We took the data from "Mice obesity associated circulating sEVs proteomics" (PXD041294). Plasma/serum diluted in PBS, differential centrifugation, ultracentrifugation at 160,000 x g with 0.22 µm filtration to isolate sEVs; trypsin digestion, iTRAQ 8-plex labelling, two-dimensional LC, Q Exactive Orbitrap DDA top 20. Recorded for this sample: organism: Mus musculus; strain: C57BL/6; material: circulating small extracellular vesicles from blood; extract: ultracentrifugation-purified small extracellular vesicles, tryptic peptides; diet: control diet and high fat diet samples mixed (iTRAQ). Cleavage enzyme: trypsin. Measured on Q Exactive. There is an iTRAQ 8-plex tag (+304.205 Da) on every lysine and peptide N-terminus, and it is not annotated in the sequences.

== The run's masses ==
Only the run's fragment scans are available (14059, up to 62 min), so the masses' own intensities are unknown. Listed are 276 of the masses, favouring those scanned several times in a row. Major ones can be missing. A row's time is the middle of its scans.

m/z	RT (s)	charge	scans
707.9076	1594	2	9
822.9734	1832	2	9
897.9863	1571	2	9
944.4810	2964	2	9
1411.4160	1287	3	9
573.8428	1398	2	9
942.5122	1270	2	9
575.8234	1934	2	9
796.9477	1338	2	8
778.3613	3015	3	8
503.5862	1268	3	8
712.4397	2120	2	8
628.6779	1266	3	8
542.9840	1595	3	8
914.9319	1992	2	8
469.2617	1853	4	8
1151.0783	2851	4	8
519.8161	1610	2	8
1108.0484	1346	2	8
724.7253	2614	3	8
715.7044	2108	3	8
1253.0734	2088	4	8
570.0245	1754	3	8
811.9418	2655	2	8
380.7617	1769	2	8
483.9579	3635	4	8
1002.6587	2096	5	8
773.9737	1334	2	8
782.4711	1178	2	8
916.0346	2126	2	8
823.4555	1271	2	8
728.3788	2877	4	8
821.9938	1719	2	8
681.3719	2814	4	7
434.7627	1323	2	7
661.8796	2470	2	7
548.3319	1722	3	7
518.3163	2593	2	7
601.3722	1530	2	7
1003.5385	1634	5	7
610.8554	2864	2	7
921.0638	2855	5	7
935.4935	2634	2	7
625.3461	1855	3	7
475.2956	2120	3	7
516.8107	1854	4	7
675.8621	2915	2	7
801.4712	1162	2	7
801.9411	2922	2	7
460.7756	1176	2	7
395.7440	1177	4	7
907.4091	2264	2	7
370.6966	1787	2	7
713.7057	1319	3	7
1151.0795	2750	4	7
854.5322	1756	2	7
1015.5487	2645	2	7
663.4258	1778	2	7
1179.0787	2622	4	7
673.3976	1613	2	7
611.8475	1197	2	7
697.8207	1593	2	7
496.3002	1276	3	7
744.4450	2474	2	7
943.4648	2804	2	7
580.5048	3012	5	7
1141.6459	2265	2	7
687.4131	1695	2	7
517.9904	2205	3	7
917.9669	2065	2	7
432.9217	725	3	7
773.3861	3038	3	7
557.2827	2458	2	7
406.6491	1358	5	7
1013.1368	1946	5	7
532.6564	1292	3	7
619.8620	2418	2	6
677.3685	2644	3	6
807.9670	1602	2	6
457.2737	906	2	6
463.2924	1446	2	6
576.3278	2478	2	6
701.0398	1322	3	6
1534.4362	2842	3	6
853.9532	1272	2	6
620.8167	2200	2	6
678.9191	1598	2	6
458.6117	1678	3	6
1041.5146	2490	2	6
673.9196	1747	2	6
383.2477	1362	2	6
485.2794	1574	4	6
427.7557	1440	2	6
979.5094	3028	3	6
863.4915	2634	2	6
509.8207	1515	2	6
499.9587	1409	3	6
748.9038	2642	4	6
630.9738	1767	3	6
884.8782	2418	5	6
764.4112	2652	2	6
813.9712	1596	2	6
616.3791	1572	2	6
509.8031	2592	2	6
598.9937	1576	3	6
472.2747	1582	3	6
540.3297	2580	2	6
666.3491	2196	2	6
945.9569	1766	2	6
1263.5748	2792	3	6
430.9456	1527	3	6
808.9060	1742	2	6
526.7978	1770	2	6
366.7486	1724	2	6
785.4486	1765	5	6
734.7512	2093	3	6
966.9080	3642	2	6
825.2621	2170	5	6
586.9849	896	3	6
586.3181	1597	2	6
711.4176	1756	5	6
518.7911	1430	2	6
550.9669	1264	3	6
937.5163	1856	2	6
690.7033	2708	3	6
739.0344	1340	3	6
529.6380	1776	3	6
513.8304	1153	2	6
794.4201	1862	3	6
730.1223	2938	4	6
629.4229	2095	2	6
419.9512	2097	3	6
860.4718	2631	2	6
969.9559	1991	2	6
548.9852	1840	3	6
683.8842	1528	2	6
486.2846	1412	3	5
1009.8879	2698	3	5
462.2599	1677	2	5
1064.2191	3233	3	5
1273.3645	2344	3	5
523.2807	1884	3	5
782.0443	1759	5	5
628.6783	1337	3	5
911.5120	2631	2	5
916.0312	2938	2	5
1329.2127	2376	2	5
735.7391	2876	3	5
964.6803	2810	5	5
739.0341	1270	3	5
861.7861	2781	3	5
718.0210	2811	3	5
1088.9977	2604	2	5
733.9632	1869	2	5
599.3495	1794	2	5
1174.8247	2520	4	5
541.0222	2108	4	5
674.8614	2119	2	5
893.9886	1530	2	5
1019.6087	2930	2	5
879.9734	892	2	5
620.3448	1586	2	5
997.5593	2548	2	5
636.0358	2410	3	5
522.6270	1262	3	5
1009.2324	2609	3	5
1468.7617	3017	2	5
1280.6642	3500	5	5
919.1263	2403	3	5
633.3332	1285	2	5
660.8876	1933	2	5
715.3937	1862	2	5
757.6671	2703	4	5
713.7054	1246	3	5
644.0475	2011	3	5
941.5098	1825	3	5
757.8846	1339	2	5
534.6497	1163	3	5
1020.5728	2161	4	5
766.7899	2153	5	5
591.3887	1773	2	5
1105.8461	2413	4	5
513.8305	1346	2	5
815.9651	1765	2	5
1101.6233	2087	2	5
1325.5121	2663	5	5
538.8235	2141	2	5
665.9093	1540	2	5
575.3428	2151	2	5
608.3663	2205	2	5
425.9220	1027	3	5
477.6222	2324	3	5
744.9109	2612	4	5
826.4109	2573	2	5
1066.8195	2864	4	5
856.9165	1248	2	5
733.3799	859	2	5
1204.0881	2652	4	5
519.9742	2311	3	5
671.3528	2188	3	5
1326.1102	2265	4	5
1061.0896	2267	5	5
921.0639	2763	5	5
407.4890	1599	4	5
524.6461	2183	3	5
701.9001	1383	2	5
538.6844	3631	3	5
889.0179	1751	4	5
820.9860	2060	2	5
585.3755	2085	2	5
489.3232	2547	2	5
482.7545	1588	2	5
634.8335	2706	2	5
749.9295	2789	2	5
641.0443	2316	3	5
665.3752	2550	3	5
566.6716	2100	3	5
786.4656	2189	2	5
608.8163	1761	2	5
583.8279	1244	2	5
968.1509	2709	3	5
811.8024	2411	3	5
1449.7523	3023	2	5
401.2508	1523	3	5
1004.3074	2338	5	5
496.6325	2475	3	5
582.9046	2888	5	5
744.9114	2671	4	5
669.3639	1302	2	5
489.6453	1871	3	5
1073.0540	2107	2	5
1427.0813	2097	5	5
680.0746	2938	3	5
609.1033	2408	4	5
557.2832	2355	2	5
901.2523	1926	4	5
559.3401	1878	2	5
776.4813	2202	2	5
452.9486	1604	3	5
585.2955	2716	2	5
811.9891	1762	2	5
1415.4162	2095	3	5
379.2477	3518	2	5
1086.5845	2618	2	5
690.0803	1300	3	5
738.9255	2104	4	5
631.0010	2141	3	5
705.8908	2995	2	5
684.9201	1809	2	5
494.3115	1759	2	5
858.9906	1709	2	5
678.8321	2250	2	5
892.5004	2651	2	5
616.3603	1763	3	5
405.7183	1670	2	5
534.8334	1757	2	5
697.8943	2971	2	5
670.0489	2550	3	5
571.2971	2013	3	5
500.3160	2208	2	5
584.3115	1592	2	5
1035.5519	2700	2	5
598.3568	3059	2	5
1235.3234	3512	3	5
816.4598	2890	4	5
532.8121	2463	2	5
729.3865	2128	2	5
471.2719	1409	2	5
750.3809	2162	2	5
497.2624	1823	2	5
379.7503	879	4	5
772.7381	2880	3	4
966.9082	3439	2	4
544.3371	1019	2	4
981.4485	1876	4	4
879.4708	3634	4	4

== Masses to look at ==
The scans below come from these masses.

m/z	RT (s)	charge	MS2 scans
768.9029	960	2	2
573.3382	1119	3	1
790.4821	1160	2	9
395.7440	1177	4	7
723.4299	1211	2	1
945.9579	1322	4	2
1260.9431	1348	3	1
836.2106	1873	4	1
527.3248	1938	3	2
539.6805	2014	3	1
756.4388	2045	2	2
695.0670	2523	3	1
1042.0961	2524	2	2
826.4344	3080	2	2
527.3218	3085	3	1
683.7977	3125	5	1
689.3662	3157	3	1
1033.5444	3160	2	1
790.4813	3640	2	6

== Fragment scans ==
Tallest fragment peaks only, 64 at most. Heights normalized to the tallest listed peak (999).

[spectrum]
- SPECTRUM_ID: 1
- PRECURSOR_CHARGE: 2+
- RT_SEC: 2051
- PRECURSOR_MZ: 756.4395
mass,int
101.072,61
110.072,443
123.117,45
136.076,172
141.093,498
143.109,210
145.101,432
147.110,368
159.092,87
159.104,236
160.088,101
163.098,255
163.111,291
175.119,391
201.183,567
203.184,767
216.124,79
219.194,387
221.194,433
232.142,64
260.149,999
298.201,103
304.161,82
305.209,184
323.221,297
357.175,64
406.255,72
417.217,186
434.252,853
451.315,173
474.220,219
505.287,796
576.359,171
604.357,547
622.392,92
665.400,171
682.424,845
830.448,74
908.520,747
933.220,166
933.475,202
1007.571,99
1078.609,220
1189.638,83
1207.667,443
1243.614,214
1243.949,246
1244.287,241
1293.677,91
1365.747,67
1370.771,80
Matches:
* EAVPEPPLLSR: very strong
Assignments: 175.119 = y1 | 305.209 = tag ion | 406.255 = a1 | 434.252 = b1 | 505.287 = b2 | 576.359 = a3 | 604.357 = b3 | 665.400 = y6-NH3 | 682.424 = y6 | 830.448 = b5 | 908.520 = y8 | 1007.571 = y9 | 1078.609 = y10

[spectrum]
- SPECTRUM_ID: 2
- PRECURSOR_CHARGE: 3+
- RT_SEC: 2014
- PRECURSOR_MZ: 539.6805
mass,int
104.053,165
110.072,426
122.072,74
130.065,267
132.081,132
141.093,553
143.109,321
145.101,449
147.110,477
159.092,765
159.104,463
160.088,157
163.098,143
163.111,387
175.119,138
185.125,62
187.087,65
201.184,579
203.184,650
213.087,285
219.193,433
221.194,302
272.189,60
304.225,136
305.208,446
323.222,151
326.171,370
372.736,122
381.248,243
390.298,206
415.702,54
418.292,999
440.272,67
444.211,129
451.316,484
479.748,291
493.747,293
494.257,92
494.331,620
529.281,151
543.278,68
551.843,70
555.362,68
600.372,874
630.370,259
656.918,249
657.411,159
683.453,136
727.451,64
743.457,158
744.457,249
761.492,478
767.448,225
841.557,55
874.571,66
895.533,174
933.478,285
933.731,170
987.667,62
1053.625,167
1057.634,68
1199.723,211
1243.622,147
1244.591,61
Matches:
* IPDLLPGRK: very strong
Assignments: 305.208 = tag ion | 326.171 = int. PDL | 372.736 = y4-NH3^2 | 381.248 = y4^2 | 390.298 = a1 | 418.292 = b1 | 451.316 = y1 | 494.331 = y6^2 | 551.843 = y7^2 | 600.372 = y8^2 | 630.370 = b3 | 743.457 = b4 | 744.457 = y4-NH3 | 761.492 = y4 | 874.571 = y5 | 987.667 = y6 | 1199.723 = y8

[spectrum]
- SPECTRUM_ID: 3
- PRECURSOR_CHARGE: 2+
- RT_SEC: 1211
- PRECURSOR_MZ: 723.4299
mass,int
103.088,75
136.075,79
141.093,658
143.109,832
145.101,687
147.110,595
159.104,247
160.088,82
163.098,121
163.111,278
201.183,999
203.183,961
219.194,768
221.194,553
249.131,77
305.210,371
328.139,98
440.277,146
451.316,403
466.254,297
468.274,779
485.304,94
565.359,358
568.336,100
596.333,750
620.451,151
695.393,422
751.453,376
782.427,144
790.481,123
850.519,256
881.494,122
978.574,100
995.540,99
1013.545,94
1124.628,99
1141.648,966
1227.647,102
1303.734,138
Matches:
* YQVSVNK: very strong
Assignments: 136.075 = immonium Y | 305.210 = tag ion | 440.277 = a1 | 451.316 = y1 | 468.274 = b1 | 565.359 = y2 | 568.336 = a2 | 596.333 = b2 | 695.393 = b3 | 751.453 = y4 | 782.427 = b4 | 850.519 = y5 | 881.494 = b5 | 978.574 = y6 | 995.540 = b6

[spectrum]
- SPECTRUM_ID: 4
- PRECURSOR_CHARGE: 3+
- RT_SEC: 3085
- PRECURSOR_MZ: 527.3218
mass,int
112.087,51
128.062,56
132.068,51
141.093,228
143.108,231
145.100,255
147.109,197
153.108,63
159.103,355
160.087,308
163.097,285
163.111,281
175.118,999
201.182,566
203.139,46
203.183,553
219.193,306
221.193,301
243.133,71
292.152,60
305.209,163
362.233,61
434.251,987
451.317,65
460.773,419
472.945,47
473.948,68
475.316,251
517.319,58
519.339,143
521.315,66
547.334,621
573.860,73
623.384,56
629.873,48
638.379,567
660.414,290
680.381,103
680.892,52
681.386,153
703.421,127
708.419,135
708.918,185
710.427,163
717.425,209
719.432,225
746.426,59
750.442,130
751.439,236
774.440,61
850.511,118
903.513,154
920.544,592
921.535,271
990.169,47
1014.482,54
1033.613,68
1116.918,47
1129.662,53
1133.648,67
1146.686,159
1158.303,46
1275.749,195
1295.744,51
Matches:
* ELLPTKDR: strong
Assignments: 112.087 = immonium R-NH3 | 175.118 = y1 | 305.209 = tag ion | 434.251 = b1 | 460.773 = y5^2 | 517.319 = y6^2 | 519.339 = a2 | 521.315 = p-H2O^3 | 547.334 = b2 | 573.860 = y7^2 | 660.414 = b3 | 703.421 = b7^2 | 746.426 = int. PTKD | 903.513 = y5-NH3 | 920.544 = y5 | 1033.613 = y6 | 1129.662 = y7-NH3 | 1146.686 = y7

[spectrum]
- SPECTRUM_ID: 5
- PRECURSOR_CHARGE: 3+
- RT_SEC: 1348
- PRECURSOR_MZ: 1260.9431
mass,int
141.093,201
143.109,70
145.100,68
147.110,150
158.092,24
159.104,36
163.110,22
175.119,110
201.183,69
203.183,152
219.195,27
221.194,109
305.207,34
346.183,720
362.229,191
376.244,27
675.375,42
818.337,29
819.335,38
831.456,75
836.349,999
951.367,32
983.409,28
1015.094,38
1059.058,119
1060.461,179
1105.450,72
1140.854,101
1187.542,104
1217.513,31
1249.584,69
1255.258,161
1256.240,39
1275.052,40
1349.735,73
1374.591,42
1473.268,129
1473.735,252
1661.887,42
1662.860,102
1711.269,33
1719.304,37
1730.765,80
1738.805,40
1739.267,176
Matches:
* GPGSKAENPTNPGPGGSGYWRPGN[+0.9840]SGSGSDGNR: strong
Assignments: 158.092 = y1-NH3 | 175.119 = y1 | 346.183 = y3 | 362.229 = b1 | 675.375 = b8^2 | 818.337 = y9-H2O | 819.335 = y9-NH3 | 831.456 = b11^2 | 836.349 = y9 | 951.367 = y10 | 983.409 = y20^2 | 1060.461 = y22^2 | 1105.450 = y12 | 1255.258 = p-NH3^3 | 1473.268 = b24^2 | 1661.887 = b11

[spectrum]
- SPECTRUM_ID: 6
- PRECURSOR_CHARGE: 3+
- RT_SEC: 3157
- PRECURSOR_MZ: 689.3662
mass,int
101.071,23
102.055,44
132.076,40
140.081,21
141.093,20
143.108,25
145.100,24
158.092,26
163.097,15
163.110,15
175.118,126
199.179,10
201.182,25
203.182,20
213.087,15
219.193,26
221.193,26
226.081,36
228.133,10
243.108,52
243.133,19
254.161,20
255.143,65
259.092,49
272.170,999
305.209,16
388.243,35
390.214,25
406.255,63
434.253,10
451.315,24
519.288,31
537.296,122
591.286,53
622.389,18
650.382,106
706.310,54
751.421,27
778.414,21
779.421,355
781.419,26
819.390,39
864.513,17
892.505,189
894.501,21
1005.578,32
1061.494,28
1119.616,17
Matches:
* TMLELINQLDGFDPR: very strong
Assignments: 101.071 = immonium Q | 102.055 = immonium E | 158.092 = y1-NH3 | 175.118 = y1 | 213.087 = int. DP | 228.133 = int. IN | 243.108 = int. NQ | 243.133 = int. LE | 254.161 = y2-H2O | 255.143 = y2-NH3 | 272.170 = y2 | 305.209 = tag ion | 406.255 = b1 | 519.288 = b2-H2O | 537.296 = b2 | 591.286 = y5 | 622.389 = a3 | 650.382 = b3 | 706.310 = y6 | 779.421 = b4 | 819.390 = y7 | 864.513 = a5 | 892.505 = b5 | 1005.578 = b6 | 1061.494 = y9 | 1119.616 = b7

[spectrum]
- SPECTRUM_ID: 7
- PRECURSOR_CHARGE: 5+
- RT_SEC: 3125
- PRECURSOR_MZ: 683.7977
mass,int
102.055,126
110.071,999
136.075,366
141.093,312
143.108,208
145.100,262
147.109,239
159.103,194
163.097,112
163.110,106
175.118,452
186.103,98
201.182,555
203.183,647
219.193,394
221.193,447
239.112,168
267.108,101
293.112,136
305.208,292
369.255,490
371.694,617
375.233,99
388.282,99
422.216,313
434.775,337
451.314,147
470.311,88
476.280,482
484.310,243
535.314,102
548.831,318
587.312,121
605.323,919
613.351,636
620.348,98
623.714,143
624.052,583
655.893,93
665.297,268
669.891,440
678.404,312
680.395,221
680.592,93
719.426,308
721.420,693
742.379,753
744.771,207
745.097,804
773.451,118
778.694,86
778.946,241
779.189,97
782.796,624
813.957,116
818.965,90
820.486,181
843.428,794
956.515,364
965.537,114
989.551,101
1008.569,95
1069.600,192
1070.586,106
Matches:
* KMVEEIVKYEALLLTHETSIR: very strong
Assignments: 102.055 = immonium E | 110.071 = immonium H | 136.075 = immonium Y | 175.118 = y1 | 239.112 = int. TH | 267.108 = int. HE | 293.112 = int. YE | 305.208 = tag ion | 369.255 = b1^2 | 371.694 = y6^2 | 375.233 = y3 | 422.216 = y7^2 | 434.775 = b2^2 | 476.280 = y4 | 484.310 = b3^2 | 548.831 = b4^2 | 587.312 = y5-H2O | 605.323 = y5 | 613.351 = b5^2 | 624.052 = b8^3 | 669.891 = b6^2 | 678.404 = b9^3 | 680.395 = p-NH3^5 | 680.592 = p-NH3^5 13C | 719.426 = b7^2 | 721.420 = b10^3 | 742.379 = y6 | 745.097 = b11^3 | 782.796 = b12^3 | 820.486 = b13^3 | 843.428 = y7 | 956.515 = y8 | 989.551 = y14^2 | 1069.600 = y9

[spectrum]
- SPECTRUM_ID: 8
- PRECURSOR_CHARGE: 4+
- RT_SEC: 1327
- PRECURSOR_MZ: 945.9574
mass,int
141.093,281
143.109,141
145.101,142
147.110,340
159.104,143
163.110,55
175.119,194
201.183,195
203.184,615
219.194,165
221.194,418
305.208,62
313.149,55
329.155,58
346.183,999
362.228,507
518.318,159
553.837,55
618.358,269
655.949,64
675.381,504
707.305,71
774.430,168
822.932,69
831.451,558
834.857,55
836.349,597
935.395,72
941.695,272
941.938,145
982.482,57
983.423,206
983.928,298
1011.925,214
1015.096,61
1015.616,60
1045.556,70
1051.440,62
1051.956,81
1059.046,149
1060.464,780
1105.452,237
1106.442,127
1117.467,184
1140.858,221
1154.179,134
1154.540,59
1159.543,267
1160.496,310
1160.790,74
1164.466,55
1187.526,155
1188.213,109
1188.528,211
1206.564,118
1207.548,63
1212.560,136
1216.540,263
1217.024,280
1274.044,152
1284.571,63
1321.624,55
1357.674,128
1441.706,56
The same neutral mass as scan 5, at another charge and at about the same time. Recurring here: scan 5's b8^2, b11^2, y1, y3, y9, y12, y20^2 and y22^2.
Matches:
* GPGSKAENPTNPGPGGSGYWRPGN[+0.9840]SGSGSDGNR: strong
Assignments: 175.119 = y1 | 305.208 = tag ion | 313.149 = int. NPT | 329.155 = y3-NH3 | 346.183 = y3 | 362.228 = b1 | 518.318 = b5^2 | 553.837 = b6^2 | 618.358 = b7^2 | 655.949 = y20^3 | 675.381 = b8^2 | 707.305 = y22^3 | 774.430 = b10^2 | 822.932 = b11-NH3^2 | 831.451 = b11^2 | 836.349 = y9 | 941.695 = p-NH3^4 | 941.938 = p-NH3^4 13C | 982.482 = b24^3 | 983.423 = y20^2 | 983.928 = y20^2 13C | 1011.925 = y21^2 | 1051.440 = y22-H2O^2 | 1051.956 = y22-NH3^2 | 1060.464 = y22^2 | 1105.452 = y12 | 1117.467 = y23^2 | 1207.548 = y25-H2O^2 | 1216.540 = y25^2

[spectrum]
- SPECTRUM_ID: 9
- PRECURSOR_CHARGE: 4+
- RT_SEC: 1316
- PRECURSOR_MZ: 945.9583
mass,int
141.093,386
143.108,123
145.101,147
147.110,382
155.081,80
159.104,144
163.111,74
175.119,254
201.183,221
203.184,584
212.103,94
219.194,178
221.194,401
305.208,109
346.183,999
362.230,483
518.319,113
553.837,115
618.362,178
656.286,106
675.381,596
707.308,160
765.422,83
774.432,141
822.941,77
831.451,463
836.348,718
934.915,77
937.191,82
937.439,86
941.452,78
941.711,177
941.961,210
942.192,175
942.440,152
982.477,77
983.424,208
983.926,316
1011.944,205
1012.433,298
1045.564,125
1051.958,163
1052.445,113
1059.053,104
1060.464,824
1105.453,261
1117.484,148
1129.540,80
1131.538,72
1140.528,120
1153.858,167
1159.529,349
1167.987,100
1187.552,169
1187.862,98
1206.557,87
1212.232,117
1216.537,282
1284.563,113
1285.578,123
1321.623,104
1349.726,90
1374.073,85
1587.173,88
The same neutral mass as scan 5, in a different charge state. The peaks in common include that scan's b8^2, b11^2, y1, y3, y9, y12, y20^2 and y22^2.
Matches:
* GPGSKAENPTNPGPGGSGYWRPGN[+0.9840]SGSGSDGNR: strong
Assignments: 155.081 = int. PG | 175.119 = y1 | 212.103 = int. NP | 346.183 = y3 | 362.230 = b1 | 518.319 = b5^2 | 553.837 = b6^2 | 618.362 = b7^2 | 675.381 = b8^2 | 707.308 = y22^3 | 765.422 = b10-H2O^2 | 774.432 = b10^2 | 822.941 = b11-NH3^2 | 831.451 = b11^2 | 836.348 = y9 | 934.915 = y19^2 | 941.452 = p-H2O^4 | 941.711 = p-NH3^4 | 941.961 = p-NH3^4 13C | 982.477 = b24^3 | 983.424 = y20^2 | 983.926 = y20^2 13C | 1011.944 = y21^2 | 1051.958 = y22-NH3^2 | 1060.464 = y22^2 | 1105.453 = y12 | 1117.484 = y23^2 | 1140.528 = y32^3 | 1167.987 = y24^2 | 1216.537 = y25^2

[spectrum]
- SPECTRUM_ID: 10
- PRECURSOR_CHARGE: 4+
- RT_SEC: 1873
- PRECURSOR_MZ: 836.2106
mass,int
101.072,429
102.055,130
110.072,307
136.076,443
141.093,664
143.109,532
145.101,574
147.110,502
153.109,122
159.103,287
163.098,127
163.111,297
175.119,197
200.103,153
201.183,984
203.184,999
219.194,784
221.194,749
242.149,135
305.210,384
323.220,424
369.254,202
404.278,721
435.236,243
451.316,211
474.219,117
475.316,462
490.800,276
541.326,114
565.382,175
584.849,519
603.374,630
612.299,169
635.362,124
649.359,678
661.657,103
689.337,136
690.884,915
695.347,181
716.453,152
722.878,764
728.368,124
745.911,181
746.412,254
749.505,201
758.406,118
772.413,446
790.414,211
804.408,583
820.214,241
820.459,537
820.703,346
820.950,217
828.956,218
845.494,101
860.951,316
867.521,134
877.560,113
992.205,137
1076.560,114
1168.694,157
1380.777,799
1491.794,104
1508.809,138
Matches:
* KGGETSEM[+15.9949]YLIQPDTSIKPYR: very strong
Assignments: 101.072 = immonium Q | 102.055 = immonium E | 136.076 = immonium Y | 175.119 = y1 | 305.210 = tag ion | 369.254 = b1^2 | 435.236 = y3 | 490.800 = b4^2 | 541.326 = b5^2 | 584.849 = b6^2 | 649.359 = b7^2 | 690.884 = y9^2 | 722.878 = b8^2 | 745.911 = y10-H2O^2 | 746.412 = y10-NH3^2 | 804.408 = b9^2 | 860.951 = b10^2 | 867.521 = y4 | 1168.694 = b6 | 1380.777 = y9 | 1491.794 = y10-NH3 | 1508.809 = y10

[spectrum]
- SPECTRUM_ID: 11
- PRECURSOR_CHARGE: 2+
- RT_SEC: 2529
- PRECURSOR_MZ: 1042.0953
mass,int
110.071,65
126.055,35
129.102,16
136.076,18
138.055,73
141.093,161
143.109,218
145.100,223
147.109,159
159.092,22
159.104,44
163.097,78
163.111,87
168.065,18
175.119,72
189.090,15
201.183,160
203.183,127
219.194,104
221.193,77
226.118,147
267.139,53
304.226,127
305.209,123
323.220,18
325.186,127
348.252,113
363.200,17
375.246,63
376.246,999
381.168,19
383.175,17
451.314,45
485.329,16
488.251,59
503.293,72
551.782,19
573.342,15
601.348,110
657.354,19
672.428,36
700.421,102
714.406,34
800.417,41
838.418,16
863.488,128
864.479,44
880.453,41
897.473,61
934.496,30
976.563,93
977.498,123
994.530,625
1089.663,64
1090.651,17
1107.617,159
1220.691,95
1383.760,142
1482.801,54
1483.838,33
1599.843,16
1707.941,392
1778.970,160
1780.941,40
Matches:
* APQVYILPPPAEQLSR: very strong
Assignments: 136.076 = immonium Y | 175.119 = y1 | 226.118 = int. PQ | 305.209 = tag ion | 325.186 = int. PQV | 348.252 = a1 | 363.200 = int. PPPA | 376.246 = b1 | 488.251 = int. PQVY | 503.293 = y4 | 672.428 = a4 | 700.421 = b4 | 800.417 = y7 | 863.488 = b5 | 880.453 = y8-NH3 | 897.473 = y8 | 976.563 = b6 | 977.498 = y9-NH3 | 994.530 = y9 | 1089.663 = b7 | 1107.617 = y10 | 1220.691 = y11 | 1383.760 = y12 | 1707.941 = y15

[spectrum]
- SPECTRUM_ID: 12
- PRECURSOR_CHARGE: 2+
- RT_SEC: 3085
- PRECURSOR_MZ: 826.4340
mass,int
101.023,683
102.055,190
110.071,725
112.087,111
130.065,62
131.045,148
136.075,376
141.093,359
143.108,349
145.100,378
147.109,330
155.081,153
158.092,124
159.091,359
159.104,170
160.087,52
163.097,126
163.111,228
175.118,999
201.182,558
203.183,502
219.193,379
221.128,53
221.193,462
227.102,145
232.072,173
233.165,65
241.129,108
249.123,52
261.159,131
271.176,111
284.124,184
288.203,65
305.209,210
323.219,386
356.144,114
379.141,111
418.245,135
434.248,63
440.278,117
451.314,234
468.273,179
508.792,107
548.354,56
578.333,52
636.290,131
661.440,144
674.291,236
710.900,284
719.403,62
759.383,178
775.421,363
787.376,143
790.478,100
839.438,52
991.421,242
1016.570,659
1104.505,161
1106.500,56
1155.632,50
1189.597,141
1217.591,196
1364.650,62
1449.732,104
Matches: unknown

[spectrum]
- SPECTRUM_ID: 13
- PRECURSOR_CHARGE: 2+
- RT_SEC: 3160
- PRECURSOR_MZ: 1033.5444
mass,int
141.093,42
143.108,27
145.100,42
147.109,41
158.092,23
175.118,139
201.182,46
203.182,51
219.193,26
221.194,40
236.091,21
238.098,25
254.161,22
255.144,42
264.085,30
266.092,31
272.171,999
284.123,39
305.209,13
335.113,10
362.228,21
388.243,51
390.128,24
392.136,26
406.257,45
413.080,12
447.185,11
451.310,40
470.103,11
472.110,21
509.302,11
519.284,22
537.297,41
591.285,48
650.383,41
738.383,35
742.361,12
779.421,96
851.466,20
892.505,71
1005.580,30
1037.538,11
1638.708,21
The same neutral mass as scan 6, in a different charge state and at about the same time. The peaks in common include that scan's b2, b3, b4, b5, b6, y1, y2 and y5.
Matches:
* TMLELINQLDGFDPR: very strong
Assignments: 158.092 = y1-NH3 | 175.118 = y1 | 254.161 = y2-H2O | 255.144 = y2-NH3 | 272.171 = y2 | 305.209 = tag ion | 406.257 = b1 | 509.302 = a2 | 519.284 = b2-H2O | 537.297 = b2 | 591.285 = y5 | 650.383 = b3 | 779.421 = b4 | 892.505 = b5 | 1005.580 = b6

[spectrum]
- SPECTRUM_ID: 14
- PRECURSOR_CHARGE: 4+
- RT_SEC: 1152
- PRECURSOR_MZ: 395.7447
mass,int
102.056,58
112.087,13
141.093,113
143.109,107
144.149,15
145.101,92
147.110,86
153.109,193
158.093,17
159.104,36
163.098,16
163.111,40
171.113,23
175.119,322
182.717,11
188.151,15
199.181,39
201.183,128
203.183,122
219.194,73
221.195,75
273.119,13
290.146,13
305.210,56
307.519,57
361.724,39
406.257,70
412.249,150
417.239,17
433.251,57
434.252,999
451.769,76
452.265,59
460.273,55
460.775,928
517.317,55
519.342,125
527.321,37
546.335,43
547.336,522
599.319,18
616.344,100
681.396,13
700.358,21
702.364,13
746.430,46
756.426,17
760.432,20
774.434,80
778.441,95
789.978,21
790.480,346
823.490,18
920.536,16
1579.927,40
Same neutral mass as scan 4, at another charge, but 32 min earlier. Recurring here: scan 4's b1, b2, y1, y5, y5^2 and y6^2.
Matches:
* ELLPTKDR: very strong
Assignments: 102.056 = immonium E | 112.087 = immonium R-NH3 | 158.093 = y1-NH3 | 175.119 = y1 | 273.119 = y2-NH3 | 290.146 = y2 | 305.210 = tag ion | 307.519 = y5^3 | 361.724 = y3^2 | 406.257 = a1 | 412.249 = y4^2 | 434.252 = b1 | 451.769 = y5-H2O^2 | 452.265 = y5-NH3^2 | 460.775 = y5^2 | 517.317 = y6^2 | 519.342 = a2 | 527.321 = p^3 | 547.336 = b2 | 746.430 = int. PTKD | 790.480 = p^2 | 823.490 = y4 | 920.536 = y5

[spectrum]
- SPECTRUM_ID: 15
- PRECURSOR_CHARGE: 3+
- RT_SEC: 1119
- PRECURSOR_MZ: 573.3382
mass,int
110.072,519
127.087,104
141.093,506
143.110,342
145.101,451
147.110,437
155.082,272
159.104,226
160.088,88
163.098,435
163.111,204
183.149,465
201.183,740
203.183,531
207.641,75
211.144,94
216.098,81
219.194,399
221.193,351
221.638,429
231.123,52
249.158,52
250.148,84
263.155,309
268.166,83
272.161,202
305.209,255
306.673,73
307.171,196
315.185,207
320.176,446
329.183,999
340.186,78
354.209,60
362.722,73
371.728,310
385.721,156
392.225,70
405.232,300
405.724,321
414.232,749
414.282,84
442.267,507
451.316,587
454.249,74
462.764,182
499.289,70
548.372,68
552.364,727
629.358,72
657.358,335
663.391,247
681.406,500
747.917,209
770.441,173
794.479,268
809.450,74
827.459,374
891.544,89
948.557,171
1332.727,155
Matches:
* HTNLGPLETK: very strong
Assignments: 110.072 = immonium H | 127.087 = int. GP-CO | 155.082 = int. GP | 183.149 = int. PL-CO | 211.144 = int. PL | 216.098 = int. TN | 221.638 = b1^2 | 263.155 = b2-H2O^2 | 268.166 = y2-NH3^2 | 272.161 = b2^2 | 305.209 = tag ion | 320.176 = b3-H2O^2 | 329.183 = b3^2 | 340.186 = int. PLE | 385.721 = b4^2 | 405.232 = b5-H2O^2 | 405.724 = b5-NH3^2 | 414.232 = b5^2 | 414.282 = a1 | 442.267 = b1 | 451.316 = y1 | 454.249 = b6-NH3^2 | 462.764 = b6^2 | 552.364 = y2 | 629.358 = a3 | 657.358 = b3 | 663.391 = y3-H2O | 681.406 = y3 | 770.441 = b4 | 794.479 = y4 | 809.450 = b5-H2O | 827.459 = b5 | 891.544 = y5 | 948.557 = y6

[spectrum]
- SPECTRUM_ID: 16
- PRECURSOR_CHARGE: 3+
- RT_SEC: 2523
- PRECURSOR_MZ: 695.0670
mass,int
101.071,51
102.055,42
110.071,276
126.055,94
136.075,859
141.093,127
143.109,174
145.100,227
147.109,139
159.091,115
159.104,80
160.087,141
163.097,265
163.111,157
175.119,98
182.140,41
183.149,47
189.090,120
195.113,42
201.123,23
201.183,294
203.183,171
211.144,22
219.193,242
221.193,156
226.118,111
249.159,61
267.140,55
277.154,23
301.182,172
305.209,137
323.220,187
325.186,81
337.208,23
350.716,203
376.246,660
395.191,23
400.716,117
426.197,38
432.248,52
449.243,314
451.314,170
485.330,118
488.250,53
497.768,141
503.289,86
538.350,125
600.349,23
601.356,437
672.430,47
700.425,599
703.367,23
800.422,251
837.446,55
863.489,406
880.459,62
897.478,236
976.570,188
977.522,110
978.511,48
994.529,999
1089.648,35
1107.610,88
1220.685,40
The same neutral mass as scan 11, in a different charge state and at about the same time. The peaks in common include scan 11's b7, y1, y4, y7, y8, y9, y10 and y11.
Matches:
* APQVYILPPPAEQLSR: very strong
Assignments: 101.071 = immonium Q | 102.055 = immonium E | 136.075 = immonium Y | 175.119 = y1 | 183.149 = int. LP-CO | 195.113 = int. PP | 201.123 = int. LS | 211.144 = int. LP | 226.118 = int. PQ | 249.159 = int. YI-CO | 277.154 = int. YI | 305.209 = tag ion | 325.186 = int. PQV | 376.246 = b1 | 395.191 = int. PPAE | 400.716 = y7^2 | 426.197 = int. PAEQ | 449.243 = y8^2 | 488.250 = int. PQVY | 497.768 = y9^2 | 503.289 = y4 | 601.356 = b3 | 672.430 = a4 | 700.425 = b4 | 703.367 = y6 | 800.422 = y7 | 863.489 = b5 | 880.459 = y8-NH3 | 897.478 = y8 | 976.570 = b6 | 994.529 = y9 | 1089.648 = b7 | 1107.610 = y10 | 1220.685 = y11

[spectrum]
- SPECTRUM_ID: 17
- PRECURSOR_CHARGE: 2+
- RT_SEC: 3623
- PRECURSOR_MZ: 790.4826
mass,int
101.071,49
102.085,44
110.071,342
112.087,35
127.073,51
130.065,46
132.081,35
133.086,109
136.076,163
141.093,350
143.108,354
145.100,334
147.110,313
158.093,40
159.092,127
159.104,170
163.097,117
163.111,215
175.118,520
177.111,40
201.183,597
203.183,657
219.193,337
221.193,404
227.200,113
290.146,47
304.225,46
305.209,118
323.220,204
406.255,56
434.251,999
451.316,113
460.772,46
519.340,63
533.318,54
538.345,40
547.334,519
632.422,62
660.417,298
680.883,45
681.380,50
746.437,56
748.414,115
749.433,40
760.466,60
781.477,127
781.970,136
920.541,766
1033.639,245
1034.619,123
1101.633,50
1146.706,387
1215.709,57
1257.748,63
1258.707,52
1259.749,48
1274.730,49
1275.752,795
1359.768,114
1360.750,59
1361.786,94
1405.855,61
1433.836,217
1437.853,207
Same neutral mass as scan 14, at another charge, but 41 min later. The peaks in common include that scan's b1, b2, y1, y2, y5 and y5^2.
Matches:
* ELLPTKDR: strong
Assignments: 112.087 = immonium R-NH3 | 158.093 = y1-NH3 | 175.118 = y1 | 290.146 = y2 | 305.209 = tag ion | 406.255 = a1 | 434.251 = b1 | 460.772 = y5^2 | 519.340 = a2 | 547.334 = b2 | 632.422 = a3 | 660.417 = b3 | 781.477 = p-H2O^2 | 781.970 = p-NH3^2 | 920.541 = y5 | 1033.639 = y6 | 1146.706 = y7 | 1405.855 = b7

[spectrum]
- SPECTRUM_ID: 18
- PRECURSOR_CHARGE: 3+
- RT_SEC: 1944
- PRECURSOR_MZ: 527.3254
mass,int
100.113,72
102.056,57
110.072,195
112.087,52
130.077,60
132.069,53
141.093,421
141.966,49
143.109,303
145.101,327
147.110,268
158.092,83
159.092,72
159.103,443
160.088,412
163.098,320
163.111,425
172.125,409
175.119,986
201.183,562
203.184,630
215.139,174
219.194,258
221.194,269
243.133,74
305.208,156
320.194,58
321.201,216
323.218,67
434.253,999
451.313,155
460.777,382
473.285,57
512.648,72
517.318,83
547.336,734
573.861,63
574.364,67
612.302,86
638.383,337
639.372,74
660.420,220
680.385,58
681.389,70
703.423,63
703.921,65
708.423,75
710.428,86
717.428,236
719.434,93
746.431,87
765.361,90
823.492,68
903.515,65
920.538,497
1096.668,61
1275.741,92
The same neutral mass as scan 17, in a different charge state, but 28 min earlier. The peaks in common include scan 17's b1, b2, b3, y1, y5 and y5^2.
Matches:
* ELLPTKDR: very strong
Assignments: 102.056 = immonium E | 112.087 = immonium R-NH3 | 158.092 = y1-NH3 | 175.119 = y1 | 434.253 = b1 | 460.777 = y5^2 | 517.318 = y6^2 | 547.336 = b2 | 573.861 = y7^2 | 574.364 = y7^2 13C | 660.420 = b3 | 703.423 = b7^2 | 703.921 = b7^2 13C | 746.431 = int. PTKD | 823.492 = y4 | 903.515 = y5-NH3 | 920.538 = y5

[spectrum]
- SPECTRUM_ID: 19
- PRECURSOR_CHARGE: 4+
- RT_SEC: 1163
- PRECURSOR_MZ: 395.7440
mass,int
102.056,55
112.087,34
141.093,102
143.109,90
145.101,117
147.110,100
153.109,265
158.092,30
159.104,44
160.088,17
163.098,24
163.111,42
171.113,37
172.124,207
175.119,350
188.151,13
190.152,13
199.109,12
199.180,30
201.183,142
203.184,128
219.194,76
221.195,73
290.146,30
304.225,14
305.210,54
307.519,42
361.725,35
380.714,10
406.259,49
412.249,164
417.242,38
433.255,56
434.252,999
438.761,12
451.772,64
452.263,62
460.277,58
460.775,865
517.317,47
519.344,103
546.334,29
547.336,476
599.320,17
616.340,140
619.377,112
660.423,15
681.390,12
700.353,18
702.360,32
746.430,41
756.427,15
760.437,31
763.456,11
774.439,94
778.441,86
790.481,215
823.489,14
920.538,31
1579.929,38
The same precursor as scan 14 and at about the same time. The peaks in common include scan 14's y2, y3^2, y4, y4^2, y5, y5^2, y5^3 and y6^2.
Matches:
* ELLPTKDR: very strong
Assignments: 102.056 = immonium E | 112.087 = immonium R-NH3 | 158.092 = y1-NH3 | 171.113 = int. PT-CO | 175.119 = y1 | 199.109 = int. PT | 290.146 = y2 | 305.210 = tag ion | 307.519 = y5^3 | 361.725 = y3^2 | 406.259 = a1 | 412.249 = y4^2 | 434.252 = b1 | 451.772 = y5-H2O^2 | 452.263 = y5-NH3^2 | 460.775 = y5^2 | 517.317 = y6^2 | 519.344 = a2 | 547.336 = b2 | 660.423 = b3 | 746.430 = int. PTKD | 790.481 = p^2 | 823.489 = y4 | 920.538 = y5

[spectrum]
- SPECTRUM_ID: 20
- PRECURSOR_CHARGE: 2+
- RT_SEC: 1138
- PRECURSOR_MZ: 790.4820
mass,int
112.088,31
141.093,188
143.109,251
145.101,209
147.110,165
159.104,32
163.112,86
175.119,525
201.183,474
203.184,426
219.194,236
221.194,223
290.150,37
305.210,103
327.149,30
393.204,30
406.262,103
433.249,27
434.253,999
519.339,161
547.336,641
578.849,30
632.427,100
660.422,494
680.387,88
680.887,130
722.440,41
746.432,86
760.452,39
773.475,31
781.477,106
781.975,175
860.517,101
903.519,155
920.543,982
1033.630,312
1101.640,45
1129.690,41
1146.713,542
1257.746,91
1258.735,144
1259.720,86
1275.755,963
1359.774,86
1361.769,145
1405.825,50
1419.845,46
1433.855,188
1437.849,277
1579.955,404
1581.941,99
The same neutral mass as scan 14, at another charge and at about the same time. Shared peaks include scan 14's b1, b2, y1, y2 and y5.
Matches:
* ELLPTKDR: very strong
Assignments: 112.088 = immonium R-NH3 | 175.119 = y1 | 290.150 = y2 | 305.210 = tag ion | 406.262 = a1 | 434.253 = b1 | 519.339 = a2 | 547.336 = b2 | 632.427 = a3 | 660.422 = b3 | 722.440 = y3 | 746.432 = int. PTKD | 781.477 = p-H2O^2 | 781.975 = p-NH3^2 | 903.519 = y5-NH3 | 920.543 = y5 | 1033.630 = y6 | 1129.690 = y7-NH3 | 1146.713 = y7 | 1405.825 = b7 | 1579.955 = p

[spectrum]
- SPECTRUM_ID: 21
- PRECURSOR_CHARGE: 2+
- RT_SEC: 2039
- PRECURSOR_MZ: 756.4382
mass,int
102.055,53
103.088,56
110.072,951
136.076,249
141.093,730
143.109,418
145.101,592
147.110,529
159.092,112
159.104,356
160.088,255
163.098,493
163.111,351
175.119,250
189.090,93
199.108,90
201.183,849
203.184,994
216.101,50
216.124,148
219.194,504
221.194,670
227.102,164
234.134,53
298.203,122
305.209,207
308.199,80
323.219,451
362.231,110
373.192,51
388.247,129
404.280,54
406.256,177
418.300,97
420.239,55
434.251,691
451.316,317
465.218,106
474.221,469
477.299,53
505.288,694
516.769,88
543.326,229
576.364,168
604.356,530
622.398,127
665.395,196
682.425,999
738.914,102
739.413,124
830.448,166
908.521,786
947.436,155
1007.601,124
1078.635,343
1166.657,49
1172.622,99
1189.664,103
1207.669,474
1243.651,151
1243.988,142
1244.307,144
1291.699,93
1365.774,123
The same precursor as scan 1 and at about the same time. Shared peaks include that scan's b1, b2, b3, b5, y1, y6 and y8.
Matches:
* EAVPEPPLLSR: very strong
Assignments: 102.055 = immonium E | 175.119 = y1 | 308.199 = int. PPL | 406.256 = a1 | 434.251 = b1 | 477.299 = a2 | 505.288 = b2 | 576.364 = a3 | 604.356 = b3 | 665.395 = y6-NH3 | 682.425 = y6 | 830.448 = b5 | 908.521 = y8 | 1007.601 = y9 | 1078.635 = y10

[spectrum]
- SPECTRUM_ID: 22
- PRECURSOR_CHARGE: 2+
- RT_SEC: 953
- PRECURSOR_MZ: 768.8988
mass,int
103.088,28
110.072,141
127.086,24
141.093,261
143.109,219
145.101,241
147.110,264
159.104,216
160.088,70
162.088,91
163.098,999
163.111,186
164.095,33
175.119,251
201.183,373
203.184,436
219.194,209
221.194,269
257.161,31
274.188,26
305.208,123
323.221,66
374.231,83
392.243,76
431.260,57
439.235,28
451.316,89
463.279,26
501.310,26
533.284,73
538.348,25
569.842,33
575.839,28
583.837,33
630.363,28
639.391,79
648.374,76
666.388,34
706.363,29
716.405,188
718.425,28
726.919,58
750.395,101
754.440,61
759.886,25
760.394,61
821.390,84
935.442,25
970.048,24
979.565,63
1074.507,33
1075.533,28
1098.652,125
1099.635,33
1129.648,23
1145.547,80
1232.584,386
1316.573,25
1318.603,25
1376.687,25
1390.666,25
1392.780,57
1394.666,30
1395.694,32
Matches:
* SANEDNVTQVR: strong
Assignments: 175.119 = y1 | 257.161 = y2-NH3 | 274.188 = y2 | 392.243 = b1 | 463.279 = b2 | 706.363 = b4 | 716.405 = y6 | 759.886 = p-H2O^2 | 760.394 = p-NH3^2 | 821.390 = b5 | 935.442 = b6 | 1074.507 = y9 | 1145.547 = y10

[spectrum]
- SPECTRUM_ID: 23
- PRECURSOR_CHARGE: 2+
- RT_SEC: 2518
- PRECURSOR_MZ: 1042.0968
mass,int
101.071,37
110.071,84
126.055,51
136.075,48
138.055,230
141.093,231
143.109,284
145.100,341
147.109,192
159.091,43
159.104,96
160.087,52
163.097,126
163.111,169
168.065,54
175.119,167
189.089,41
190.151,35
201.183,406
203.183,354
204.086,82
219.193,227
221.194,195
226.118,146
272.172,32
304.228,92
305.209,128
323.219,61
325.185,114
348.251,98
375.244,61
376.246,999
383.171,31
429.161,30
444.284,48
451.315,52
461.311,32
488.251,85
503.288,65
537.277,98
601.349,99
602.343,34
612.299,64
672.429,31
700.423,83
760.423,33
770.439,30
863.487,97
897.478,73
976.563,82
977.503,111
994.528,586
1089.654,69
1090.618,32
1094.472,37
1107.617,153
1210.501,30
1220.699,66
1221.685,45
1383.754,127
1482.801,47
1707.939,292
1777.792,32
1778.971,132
The same neutral mass as scan 16, at another charge and at about the same time. Recurring here: scan 16's b6, b7, y1, y4, y8, y9, y10 and y11.
Matches:
* APQVYILPPPAEQLSR: very strong
Assignments: 101.071 = immonium Q | 136.075 = immonium Y | 175.119 = y1 | 305.209 = tag ion | 325.185 = int. PQV | 348.251 = a1 | 376.246 = b1 | 488.251 = int. PQVY | 503.288 = y4 | 601.349 = b3 | 602.343 = y11-NH3^2 | 672.429 = a4 | 700.423 = b4 | 863.487 = b5 | 897.478 = y8 | 976.563 = b6 | 977.503 = y9-NH3 | 994.528 = y9 | 1089.654 = b7 | 1107.617 = y10 | 1220.699 = y11 | 1383.754 = y12 | 1482.801 = y13 | 1707.939 = y15

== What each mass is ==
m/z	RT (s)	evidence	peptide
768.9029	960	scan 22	SANEDNVTQVR
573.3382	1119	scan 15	HTNLGPLETK
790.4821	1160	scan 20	ELLPTKDR
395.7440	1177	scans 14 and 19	ELLPTKDR
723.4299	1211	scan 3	YQVSVNK
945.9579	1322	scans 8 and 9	GPGSKAENPTNPGPGGSGYWRPGN[+0.9840]SGSGSDGNR
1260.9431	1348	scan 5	GPGSKAENPTNPGPGGSGYWRPGN[+0.9840]SGSGSDGNR
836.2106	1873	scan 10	KGGETSEM[+15.9949]YLIQPDTSIKPYR
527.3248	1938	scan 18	ELLPTKDR
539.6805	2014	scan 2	IPDLLPGRK
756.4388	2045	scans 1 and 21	EAVPEPPLLSR
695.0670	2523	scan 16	APQVYILPPPAEQLSR
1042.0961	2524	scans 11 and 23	APQVYILPPPAEQLSR
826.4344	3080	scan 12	unknown
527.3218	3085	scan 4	ELLPTKDR
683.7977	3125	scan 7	KMVEEIVKYEALLLTHETSIR
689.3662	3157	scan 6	TMLELINQLDGFDPR
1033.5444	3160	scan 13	TMLELINQLDGFDPR
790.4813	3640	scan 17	ELLPTKDR